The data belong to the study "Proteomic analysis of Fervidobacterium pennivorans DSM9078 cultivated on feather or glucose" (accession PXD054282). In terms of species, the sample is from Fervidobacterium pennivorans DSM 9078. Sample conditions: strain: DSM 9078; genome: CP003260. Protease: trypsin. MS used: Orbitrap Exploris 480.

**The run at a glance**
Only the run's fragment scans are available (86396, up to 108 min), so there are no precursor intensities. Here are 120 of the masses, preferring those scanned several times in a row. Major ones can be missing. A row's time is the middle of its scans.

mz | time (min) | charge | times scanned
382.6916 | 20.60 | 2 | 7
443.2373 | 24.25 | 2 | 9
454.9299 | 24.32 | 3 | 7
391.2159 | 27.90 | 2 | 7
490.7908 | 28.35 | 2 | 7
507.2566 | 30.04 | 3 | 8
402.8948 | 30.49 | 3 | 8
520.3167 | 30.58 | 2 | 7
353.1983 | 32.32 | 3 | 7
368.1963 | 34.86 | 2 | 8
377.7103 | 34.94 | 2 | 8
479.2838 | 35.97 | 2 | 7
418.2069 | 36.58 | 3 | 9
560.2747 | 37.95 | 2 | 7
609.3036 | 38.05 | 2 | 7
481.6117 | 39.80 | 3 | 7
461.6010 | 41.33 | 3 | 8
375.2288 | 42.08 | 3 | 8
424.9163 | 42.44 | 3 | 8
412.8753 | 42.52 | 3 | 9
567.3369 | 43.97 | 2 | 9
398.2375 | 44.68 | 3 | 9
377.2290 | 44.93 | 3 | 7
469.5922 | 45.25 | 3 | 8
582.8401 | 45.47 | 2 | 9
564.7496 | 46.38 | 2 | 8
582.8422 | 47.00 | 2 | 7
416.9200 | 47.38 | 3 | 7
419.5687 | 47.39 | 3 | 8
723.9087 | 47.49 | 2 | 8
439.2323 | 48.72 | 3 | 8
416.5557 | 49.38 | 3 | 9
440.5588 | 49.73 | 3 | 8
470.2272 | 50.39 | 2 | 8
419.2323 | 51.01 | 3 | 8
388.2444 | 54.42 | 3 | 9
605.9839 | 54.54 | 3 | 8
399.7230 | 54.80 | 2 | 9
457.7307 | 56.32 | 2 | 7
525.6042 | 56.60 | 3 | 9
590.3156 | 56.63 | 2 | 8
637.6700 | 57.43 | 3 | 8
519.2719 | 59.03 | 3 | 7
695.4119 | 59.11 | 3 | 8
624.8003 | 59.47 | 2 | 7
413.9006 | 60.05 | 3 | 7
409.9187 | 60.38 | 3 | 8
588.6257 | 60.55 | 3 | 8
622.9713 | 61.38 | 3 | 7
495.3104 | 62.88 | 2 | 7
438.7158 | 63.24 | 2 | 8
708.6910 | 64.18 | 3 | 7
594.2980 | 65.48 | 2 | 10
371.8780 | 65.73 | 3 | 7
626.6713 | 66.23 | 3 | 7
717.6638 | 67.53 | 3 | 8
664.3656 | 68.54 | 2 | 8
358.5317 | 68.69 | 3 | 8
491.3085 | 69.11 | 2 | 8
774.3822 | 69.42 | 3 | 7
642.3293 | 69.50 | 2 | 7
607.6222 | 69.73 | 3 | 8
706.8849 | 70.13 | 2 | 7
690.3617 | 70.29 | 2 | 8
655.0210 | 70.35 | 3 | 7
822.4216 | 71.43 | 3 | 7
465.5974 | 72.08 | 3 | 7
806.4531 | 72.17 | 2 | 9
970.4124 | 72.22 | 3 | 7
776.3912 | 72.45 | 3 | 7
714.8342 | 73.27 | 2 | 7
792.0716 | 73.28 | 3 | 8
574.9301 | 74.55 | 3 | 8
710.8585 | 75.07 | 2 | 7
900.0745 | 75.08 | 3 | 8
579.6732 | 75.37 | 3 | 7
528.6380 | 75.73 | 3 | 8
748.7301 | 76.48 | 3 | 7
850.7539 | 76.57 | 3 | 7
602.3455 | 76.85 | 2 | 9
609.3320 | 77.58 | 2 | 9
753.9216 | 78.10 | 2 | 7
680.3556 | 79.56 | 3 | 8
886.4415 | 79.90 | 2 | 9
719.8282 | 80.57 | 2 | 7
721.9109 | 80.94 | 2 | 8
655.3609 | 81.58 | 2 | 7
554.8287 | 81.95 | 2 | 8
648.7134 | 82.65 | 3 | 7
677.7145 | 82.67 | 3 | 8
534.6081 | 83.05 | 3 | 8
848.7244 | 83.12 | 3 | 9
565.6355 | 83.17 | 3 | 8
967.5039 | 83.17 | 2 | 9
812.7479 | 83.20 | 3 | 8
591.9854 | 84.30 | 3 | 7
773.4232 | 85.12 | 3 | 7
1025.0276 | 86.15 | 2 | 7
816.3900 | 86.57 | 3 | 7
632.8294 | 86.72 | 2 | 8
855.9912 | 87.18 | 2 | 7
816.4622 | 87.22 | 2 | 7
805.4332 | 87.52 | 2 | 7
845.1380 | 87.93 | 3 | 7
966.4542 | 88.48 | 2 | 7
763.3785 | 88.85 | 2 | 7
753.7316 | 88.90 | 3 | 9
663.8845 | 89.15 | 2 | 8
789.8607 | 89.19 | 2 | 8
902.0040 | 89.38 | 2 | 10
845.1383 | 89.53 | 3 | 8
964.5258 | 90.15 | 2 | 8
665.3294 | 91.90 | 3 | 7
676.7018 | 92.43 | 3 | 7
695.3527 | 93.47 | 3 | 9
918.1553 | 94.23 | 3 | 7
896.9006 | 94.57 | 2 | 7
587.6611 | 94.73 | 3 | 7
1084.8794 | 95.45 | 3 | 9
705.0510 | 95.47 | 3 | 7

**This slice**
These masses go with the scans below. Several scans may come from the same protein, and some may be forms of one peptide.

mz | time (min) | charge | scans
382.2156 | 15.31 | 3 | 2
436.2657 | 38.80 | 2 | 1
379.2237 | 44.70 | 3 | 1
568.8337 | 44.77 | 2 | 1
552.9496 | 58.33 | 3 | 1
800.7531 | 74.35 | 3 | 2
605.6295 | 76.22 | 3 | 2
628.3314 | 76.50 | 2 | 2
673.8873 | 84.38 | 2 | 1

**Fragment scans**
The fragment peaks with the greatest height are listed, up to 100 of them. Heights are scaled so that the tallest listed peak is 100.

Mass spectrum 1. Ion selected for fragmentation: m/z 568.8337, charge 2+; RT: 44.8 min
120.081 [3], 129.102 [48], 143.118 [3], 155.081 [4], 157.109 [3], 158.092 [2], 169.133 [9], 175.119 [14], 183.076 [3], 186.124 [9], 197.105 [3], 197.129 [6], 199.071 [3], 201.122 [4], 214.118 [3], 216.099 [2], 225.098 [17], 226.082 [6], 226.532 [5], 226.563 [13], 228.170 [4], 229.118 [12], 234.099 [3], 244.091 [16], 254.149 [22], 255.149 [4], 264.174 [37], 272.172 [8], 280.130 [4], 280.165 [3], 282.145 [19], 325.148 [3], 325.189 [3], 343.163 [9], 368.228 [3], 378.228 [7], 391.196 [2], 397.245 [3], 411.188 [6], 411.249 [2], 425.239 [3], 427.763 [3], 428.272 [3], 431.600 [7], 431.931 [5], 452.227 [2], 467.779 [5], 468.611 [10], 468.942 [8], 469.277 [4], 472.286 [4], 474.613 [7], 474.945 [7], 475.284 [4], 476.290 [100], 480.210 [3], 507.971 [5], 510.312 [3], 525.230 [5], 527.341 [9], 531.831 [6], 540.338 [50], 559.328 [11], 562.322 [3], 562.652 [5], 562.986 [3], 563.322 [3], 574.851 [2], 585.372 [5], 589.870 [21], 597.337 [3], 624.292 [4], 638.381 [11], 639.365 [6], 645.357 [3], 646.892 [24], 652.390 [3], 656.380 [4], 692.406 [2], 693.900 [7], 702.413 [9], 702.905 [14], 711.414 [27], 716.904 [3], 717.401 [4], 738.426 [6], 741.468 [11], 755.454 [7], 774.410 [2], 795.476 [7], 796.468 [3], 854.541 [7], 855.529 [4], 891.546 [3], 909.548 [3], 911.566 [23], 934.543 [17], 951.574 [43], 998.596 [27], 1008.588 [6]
Proposed peptide: HSGLGVISPLR with an M+1 precursor
Posterior probability: 90%
Ion assignments:
175.119 y1
472.286 y4
585.372 y5
741.468 y7
854.541 y8
911.566 y9
998.596 y10
225.098 b2
452.227 b5
157.109 y1-H2O
158.092 y1-NH3
368.228 y3-NH3
197.105 a2
559.328 parent-H2O 2+

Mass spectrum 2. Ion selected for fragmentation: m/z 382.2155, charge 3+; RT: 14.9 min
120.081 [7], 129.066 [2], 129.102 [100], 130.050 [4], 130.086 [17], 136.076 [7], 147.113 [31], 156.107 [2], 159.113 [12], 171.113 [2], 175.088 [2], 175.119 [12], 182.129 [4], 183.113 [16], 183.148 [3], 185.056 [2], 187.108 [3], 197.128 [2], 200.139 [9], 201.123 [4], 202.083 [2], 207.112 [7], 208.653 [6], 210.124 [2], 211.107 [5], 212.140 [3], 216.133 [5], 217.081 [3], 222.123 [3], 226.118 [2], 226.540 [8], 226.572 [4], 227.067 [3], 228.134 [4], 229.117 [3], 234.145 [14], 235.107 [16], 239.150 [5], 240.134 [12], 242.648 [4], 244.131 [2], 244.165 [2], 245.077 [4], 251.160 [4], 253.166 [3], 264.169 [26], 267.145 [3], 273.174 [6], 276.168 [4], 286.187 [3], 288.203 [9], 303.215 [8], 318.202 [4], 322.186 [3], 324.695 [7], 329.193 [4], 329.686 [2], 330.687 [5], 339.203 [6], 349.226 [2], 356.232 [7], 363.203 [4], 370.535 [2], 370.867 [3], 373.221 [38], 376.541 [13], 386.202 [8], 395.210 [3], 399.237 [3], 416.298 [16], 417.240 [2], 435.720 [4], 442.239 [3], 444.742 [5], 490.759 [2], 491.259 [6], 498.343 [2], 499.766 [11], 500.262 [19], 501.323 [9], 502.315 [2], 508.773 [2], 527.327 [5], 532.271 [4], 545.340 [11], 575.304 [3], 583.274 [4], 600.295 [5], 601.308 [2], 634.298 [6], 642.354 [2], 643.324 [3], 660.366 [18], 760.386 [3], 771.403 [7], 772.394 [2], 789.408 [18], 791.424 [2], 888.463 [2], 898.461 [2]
Proposed peptide: KQVEDELRK
Posterior probability: 99%
Ion assignments:
147.113 y1
303.215 y2
416.298 y3
208.653 y3 2+
545.340 y4
273.174 y4 2+
660.366 y5
330.687 y5 2+
789.408 y6
395.210 y6 2+
444.742 y7 2+
508.773 y8 2+
356.232 b3
600.295 b5
499.766 b8 2+
129.102 y1-H2O
130.086 y1-NH3
286.187 y2-NH3
200.139 y3-NH3 2+
527.327 y4-H2O
264.169 y4-H2O 2+
642.354 y5-H2O
771.403 y6-H2O
386.202 y6-H2O 2+
500.262 y8-NH3 2+
239.150 b2-H2O
240.134 b2-NH3
120.081 b2-H2O 2+
339.203 b3-NH3
583.274 b5-NH3
490.759 b8-H2O 2+
491.259 b8-NH3 2+
376.541 parent-NH3 3+
201.123 internal VE-CO
211.107 internal VE-H2O
217.081 internal ED-CO
227.067 internal ED-H2O
228.134 internal QV
229.117 internal VE
245.077 internal ED
399.237 internal ELR

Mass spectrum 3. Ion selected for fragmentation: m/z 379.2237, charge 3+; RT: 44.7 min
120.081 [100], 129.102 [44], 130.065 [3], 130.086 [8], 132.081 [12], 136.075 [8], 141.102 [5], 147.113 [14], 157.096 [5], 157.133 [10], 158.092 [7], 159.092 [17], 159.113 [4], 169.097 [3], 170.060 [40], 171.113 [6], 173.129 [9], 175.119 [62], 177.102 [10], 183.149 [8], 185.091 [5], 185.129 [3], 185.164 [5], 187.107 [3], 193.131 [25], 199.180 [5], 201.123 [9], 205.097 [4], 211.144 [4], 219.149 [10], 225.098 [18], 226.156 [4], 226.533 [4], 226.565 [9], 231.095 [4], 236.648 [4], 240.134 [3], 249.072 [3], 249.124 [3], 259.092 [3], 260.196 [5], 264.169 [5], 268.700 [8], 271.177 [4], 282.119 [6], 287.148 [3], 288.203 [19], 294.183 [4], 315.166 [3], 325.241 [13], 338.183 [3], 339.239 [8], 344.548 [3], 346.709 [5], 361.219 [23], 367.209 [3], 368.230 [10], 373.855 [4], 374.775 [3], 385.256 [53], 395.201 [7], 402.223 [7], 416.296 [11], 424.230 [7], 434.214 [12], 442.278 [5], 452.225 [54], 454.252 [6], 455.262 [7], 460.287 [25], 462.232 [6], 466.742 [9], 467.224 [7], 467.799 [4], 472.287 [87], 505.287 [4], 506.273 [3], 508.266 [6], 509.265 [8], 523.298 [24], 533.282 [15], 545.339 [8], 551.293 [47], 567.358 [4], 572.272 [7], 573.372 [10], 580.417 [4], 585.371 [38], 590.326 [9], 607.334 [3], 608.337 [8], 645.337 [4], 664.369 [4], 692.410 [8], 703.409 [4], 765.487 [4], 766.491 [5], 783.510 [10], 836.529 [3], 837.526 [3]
Proposed peptide: HSGLGVISPLR
Posterior probability: 99%
Ion assignments:
175.119 y1
288.203 y2
385.256 y3
193.131 y3 2+
472.287 y4
236.648 y4 2+
585.371 y5
225.098 b2
282.119 b3
395.201 b4
452.225 b5
551.293 b6
158.092 y1-NH3
271.177 y2-NH3
368.230 y3-NH3
455.262 y4-NH3
567.358 y5-H2O
836.529 y8-H2O
434.214 b5-H2O
533.282 b6-H2O
367.209 a4
424.230 a5
523.298 a6
129.102 internal GV-CO
157.096 internal GV
171.113 internal GL
173.129 internal IS-CO
183.149 internal PL-CO
185.091 internal SP
201.123 internal IS
211.144 internal PL
315.166 internal SGLG

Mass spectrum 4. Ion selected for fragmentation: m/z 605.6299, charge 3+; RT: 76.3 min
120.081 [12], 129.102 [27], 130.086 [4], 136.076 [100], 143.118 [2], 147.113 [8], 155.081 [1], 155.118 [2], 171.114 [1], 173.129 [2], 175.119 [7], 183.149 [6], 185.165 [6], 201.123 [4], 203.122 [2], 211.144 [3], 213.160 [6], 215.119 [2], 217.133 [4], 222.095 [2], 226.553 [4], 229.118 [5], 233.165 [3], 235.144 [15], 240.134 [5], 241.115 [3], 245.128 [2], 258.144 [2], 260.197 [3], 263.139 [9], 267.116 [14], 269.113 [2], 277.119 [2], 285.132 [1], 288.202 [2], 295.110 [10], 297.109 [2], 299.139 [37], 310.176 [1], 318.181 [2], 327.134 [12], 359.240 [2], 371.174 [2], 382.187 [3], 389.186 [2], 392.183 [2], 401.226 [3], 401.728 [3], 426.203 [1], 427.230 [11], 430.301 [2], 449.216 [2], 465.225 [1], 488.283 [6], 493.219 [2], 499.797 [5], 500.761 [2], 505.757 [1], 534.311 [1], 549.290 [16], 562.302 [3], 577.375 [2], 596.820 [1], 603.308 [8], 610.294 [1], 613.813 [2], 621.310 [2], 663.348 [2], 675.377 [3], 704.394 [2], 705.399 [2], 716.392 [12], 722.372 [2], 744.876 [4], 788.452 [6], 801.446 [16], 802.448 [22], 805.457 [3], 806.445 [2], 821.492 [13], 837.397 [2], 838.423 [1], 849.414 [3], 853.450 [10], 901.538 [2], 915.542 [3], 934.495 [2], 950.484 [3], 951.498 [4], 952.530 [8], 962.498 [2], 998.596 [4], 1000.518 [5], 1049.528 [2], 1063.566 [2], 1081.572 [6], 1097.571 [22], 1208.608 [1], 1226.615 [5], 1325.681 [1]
Proposed peptide: YYYVEPFHIDEAIR
Posterior probability: 99%
Ion assignments:
175.119 y1
288.202 y2
359.240 y3
488.283 y4
603.308 y5
716.392 y6
853.450 y7
427.230 y7 2+
1000.518 y8
500.761 y8 2+
1097.571 y9
549.290 y9 2+
1226.615 y10
613.813 y10 2+
1325.681 y11
663.348 y11 2+
744.876 y12 2+
327.134 b2
1208.608 y10-H2O
299.139 a2
201.123 internal VE-CO
217.133 internal PF-CO
229.118 internal VE
235.144 internal YV-CO
245.128 internal PF
263.139 internal YV
285.132 internal FH
382.187 internal PFH
392.183 internal YVE
426.203 internal YYV
610.294 internal PFHID
120.081 imm. F
136.076 imm. Y

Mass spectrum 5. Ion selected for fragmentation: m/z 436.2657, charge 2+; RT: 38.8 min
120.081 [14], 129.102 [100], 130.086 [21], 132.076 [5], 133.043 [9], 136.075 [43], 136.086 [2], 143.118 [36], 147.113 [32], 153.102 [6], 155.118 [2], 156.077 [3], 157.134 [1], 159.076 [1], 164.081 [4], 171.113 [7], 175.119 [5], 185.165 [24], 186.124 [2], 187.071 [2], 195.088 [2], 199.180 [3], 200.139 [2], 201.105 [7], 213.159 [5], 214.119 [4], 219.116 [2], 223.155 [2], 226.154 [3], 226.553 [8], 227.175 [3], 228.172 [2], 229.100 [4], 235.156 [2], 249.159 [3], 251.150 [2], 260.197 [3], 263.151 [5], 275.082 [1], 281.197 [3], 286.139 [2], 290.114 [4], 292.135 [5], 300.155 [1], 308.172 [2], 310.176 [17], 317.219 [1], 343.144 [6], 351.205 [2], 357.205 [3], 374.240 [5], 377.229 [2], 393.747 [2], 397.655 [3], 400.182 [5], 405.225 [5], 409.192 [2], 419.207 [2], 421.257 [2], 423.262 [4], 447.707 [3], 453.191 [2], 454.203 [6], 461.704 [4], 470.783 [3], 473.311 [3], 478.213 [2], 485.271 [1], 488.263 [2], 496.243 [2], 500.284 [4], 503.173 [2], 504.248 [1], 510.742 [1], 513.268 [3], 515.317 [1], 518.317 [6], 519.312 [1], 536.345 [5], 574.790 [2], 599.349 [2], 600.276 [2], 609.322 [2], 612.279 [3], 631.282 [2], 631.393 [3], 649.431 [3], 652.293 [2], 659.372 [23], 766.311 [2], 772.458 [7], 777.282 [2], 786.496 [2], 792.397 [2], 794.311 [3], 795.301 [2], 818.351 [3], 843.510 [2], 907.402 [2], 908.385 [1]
Proposed peptide: VLGEVNIK
Posterior probability: 99%
Ion assignments:
147.113 y1
260.197 y2
374.240 y3
473.311 y4
659.372 y6
772.458 y7
213.159 b2
129.102 y1-H2O
130.086 y1-NH3
185.165 a2
286.139 internal GEV
300.155 internal LGE
400.182 internal GEVN

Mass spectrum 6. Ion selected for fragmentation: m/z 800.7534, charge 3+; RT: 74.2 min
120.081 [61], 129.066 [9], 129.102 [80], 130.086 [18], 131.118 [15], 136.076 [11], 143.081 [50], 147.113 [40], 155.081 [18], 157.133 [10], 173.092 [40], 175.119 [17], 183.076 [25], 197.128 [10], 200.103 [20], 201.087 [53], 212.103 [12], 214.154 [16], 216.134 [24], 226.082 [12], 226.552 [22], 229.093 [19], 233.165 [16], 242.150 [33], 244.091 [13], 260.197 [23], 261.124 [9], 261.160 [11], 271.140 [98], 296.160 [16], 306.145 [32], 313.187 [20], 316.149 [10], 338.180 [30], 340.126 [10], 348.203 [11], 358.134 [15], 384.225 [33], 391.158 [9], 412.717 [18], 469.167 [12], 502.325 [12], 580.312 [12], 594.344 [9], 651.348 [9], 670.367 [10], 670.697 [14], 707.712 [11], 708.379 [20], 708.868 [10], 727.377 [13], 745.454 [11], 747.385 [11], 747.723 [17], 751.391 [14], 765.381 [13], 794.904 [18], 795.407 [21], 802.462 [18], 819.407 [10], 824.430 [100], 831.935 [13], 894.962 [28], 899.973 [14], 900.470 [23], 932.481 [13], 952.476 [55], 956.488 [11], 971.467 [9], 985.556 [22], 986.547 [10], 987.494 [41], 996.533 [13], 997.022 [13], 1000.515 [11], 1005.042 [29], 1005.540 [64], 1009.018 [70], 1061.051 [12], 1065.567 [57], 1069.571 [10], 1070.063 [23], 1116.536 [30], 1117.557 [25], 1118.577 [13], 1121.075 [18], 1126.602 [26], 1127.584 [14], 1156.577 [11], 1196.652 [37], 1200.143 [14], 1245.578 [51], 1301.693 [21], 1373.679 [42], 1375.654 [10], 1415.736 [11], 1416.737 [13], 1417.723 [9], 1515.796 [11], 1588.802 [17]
Proposed peptide: AAQLLDSISKKEEYPFLEYR
Posterior probability: 99%
Ion assignments:
175.119 y1
338.180 y2
580.312 y4
727.377 y5
824.430 y6
412.717 y6 2+
987.494 y7
1116.536 y8
1245.578 y9
1373.679 y10
751.391 y11 2+
1588.802 y12
794.904 y12 2+
894.962 y14 2+
952.476 y15 2+
1009.018 y16 2+
1065.567 y17 2+
143.081 b2
271.140 b3
384.225 b4
1121.075 y18-NH3 2+
200.103 internal AQ
214.154 internal QL-CO
216.134 internal SK
233.165 internal FL-CO
242.150 internal QL
261.124 internal YP
261.160 internal FL
313.187 internal AQL
316.149 internal LDS
120.081 imm. F
136.076 imm. Y
795.407 y12 2+ iso1

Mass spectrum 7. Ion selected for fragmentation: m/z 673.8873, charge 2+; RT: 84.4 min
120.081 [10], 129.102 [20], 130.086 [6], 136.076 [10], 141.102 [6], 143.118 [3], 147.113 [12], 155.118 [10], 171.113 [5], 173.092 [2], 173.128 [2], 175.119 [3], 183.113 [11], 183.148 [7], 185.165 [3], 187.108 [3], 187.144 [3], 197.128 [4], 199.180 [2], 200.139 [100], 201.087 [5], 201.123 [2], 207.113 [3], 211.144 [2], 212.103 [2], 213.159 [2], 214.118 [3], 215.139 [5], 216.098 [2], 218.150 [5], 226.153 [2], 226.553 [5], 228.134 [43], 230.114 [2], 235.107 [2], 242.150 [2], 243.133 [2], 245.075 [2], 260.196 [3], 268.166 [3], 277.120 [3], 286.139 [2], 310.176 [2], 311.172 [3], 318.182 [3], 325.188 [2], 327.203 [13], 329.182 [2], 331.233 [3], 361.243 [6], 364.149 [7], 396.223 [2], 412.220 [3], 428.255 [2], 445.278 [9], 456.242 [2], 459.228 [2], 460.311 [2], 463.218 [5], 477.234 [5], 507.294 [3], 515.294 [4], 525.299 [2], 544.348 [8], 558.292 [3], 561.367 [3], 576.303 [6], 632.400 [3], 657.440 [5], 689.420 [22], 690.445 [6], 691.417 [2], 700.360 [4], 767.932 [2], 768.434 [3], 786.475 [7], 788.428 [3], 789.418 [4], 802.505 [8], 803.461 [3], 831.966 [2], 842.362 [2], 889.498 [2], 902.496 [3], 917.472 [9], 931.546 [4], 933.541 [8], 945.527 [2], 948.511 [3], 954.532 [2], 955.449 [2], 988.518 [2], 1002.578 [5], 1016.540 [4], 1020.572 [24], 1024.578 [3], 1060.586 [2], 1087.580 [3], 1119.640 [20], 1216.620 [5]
Proposed peptide: NIVSFEIVNIAK
Posterior probability: 99%
Ion assignments:
147.113 y1
218.150 y2
331.233 y3
445.278 y4
544.348 y5
786.475 y7
933.541 y8
1020.572 y9
1119.640 y10
228.134 b2
327.203 b3
902.496 b8
1016.540 b9
129.102 y1-H2O
130.086 y1-NH3
201.123 y2-NH3
428.255 y4-NH3
310.176 b3-NH3
396.223 b4-H2O
200.139 a2
185.165 internal IV-CO
187.108 internal VS
207.113 internal SF-CO
213.159 internal IV
214.118 internal VN
215.139 internal EI-CO
235.107 internal SF
243.133 internal EI
277.120 internal FE
364.149 internal SFE
456.242 internal EIVN
463.218 internal VSFE
477.234 internal SFEI
120.081 imm. F
Probable co-eluting peptide: VKGFLQDEVAEIGATVTIK [z=3] - y2 260.196, y3 361.243, y4 460.311, y6 632.400, y7 689.420, b7 788.428, y8 802.505, b8 917.472, y9 931.546, y10 1002.578, b10 1087.580, b11 1216.620

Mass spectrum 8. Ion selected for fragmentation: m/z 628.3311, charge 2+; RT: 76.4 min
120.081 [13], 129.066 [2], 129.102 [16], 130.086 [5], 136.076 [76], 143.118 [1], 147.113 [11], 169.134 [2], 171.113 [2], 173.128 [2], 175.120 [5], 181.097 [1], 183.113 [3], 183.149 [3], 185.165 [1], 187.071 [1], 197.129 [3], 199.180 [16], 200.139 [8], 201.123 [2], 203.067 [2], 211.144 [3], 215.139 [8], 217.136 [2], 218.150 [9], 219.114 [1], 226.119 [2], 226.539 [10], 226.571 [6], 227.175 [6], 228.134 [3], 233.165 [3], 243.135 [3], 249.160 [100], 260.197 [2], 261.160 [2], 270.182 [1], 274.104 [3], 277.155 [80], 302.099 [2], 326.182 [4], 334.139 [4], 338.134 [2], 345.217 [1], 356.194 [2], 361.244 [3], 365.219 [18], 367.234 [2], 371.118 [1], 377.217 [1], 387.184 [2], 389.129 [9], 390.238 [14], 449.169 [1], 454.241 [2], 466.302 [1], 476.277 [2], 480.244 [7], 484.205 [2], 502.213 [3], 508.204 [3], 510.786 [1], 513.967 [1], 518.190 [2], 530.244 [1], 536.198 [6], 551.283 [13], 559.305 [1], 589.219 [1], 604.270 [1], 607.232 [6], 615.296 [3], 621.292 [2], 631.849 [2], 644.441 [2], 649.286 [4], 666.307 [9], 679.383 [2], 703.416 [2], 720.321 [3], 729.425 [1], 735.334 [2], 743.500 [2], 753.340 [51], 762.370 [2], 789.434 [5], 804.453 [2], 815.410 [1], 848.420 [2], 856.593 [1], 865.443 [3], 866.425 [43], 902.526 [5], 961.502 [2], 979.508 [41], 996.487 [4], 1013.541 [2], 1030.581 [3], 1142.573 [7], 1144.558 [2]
Proposed peptide: LYLISDADFAK
Posterior probability: 99%
Ion assignments:
147.113 y1
218.150 y2
365.219 y3
480.244 y4
551.283 y5
666.307 y6
753.340 y7
866.425 y8
979.508 y9
1142.573 y10
277.155 b2
390.238 b3
129.102 y1-H2O
130.086 y1-NH3
200.139 y2-H2O
201.123 y2-NH3
649.286 y6-NH3
735.334 y7-H2O
848.420 y8-H2O
961.502 y9-H2O
249.160 a2
187.071 internal DA
199.180 internal LI-CO
203.067 internal SD
219.114 internal FA
227.175 internal LI
274.104 internal SDA
302.099 internal DAD
334.139 internal ADF
389.129 internal SDAD
449.169 internal DADF
120.081 imm. F
136.076 imm. Y

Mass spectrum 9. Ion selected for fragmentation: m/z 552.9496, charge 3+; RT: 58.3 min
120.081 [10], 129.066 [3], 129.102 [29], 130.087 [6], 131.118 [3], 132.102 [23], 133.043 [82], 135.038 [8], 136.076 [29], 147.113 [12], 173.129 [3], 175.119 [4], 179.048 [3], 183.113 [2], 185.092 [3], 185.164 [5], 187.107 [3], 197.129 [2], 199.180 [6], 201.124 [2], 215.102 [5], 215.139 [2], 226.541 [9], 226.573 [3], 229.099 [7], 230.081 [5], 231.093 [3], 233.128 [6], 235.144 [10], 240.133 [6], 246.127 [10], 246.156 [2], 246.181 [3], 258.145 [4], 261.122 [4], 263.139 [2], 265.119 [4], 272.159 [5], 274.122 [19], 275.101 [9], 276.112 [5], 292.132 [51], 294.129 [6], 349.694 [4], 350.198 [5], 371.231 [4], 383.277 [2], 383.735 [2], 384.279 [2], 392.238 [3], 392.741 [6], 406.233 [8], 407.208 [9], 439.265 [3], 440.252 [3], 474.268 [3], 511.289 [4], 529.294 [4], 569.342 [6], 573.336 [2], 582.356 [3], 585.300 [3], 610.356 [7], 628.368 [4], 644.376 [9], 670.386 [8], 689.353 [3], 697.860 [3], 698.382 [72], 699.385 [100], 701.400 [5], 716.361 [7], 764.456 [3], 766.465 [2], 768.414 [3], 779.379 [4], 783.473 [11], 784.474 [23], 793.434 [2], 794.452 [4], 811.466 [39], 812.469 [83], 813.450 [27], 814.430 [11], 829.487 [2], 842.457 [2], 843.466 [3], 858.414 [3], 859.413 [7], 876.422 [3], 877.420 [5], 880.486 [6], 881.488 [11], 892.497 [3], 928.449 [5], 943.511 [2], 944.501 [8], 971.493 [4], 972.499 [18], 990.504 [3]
Proposed peptide: VYEEDEKYIELVK
Posterior probability: 45%
Alternative assignments: something unlisted, 55%
Ion assignments:
147.113 y1
246.181 y2
764.456 y6
697.860 y11 2+
263.139 b2
129.102 y1-H2O
130.087 y1-NH3
235.144 a2
136.076 imm. Y
Probable co-eluting peptide: LIRGEEIC(+57.02)L [z=2] - y1 132.102, y2 292.132, b3 383.277, b5 569.342, b6 698.382, b7 811.466, y7 876.422, b8 971.493

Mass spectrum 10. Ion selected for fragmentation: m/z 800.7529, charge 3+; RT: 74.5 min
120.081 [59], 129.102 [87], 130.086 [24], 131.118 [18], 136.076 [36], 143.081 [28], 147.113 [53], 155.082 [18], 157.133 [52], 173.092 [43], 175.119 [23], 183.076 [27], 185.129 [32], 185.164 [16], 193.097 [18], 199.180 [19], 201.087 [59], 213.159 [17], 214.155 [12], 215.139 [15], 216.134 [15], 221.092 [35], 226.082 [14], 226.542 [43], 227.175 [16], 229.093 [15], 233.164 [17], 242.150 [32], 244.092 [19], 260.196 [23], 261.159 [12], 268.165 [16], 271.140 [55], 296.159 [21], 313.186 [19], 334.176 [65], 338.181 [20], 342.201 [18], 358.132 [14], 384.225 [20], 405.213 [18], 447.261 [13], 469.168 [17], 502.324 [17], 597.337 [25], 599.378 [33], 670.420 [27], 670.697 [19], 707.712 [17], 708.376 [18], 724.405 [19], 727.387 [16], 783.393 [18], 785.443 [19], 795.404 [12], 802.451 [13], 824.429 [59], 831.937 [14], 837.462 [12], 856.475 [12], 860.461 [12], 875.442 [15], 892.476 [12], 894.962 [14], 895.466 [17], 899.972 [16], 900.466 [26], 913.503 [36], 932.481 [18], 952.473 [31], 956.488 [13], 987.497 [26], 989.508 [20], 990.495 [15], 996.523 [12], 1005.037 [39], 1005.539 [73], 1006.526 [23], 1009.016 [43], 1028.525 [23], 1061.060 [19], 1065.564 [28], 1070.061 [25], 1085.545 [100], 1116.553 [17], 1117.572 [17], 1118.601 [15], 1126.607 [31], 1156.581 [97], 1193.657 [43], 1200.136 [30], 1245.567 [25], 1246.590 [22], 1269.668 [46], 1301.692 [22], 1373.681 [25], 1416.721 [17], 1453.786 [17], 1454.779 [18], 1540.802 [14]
The same precursor as scan 6 and at about the same time. Shared peaks include that scan's y7, y8, y9, y10, y14 2+, y15 2+, y16 2+ and y17 2+.
Proposed peptide: AAQLLDSISKKEEYPFLEYR
Posterior probability: 99%
Ion assignments:
175.119 y1
338.181 y2
727.387 y5
824.429 y6
987.497 y7
1116.553 y8
1245.567 y9
1373.681 y10
894.962 y14 2+
952.473 y15 2+
1009.016 y16 2+
1065.564 y17 2+
143.081 b2
271.140 b3
384.225 b4
1156.581 y19-NH3 2+
313.186 internal AQL
342.201 internal LLD
120.081 imm. F
136.076 imm. Y
895.466 y14 2+ iso1

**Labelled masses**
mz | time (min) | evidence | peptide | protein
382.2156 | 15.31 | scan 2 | KQVEDELRK | Glycosyl transferase (H9UEF8)
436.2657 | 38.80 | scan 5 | VLGEVNIK | Glycosyl transferase (H9UEF8)
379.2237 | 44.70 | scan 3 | HSGLGVISPLR | Glycosyl transferase (H9UEF8)
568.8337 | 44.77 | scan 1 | HSGLGVISPLR with an M+1 precursor | Glycosyl transferase (H9UEF8)
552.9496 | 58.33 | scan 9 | VYEEDEKYIELVK (only a guess) | Glycosyl transferase (H9UEF8), if the peptide is right
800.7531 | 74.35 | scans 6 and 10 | AAQLLDSISKKEEYPFLEYR | Glycosyl transferase (H9UEF8)
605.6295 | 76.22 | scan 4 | YYYVEPFHIDEAIR | Glycosyl transferase (H9UEF8)
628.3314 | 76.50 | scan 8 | LYLISDADFAK | Glycosyl transferase (H9UEF8)
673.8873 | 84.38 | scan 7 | NIVSFEIVNIAK | Glycosyl transferase (H9UEF8)

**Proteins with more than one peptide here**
- Scans 1, 2, 3, 4, 5, 6, 7, 8 and 10: 7 peptides of Glycosyl transferase (Ferpe_1851, H9UEF8). These scans cover residues 591-601, 616-635, 702-712, 720-733, 757-764, 796-807 and 848-856 of its 878 residues. Scan 9 may belong here too.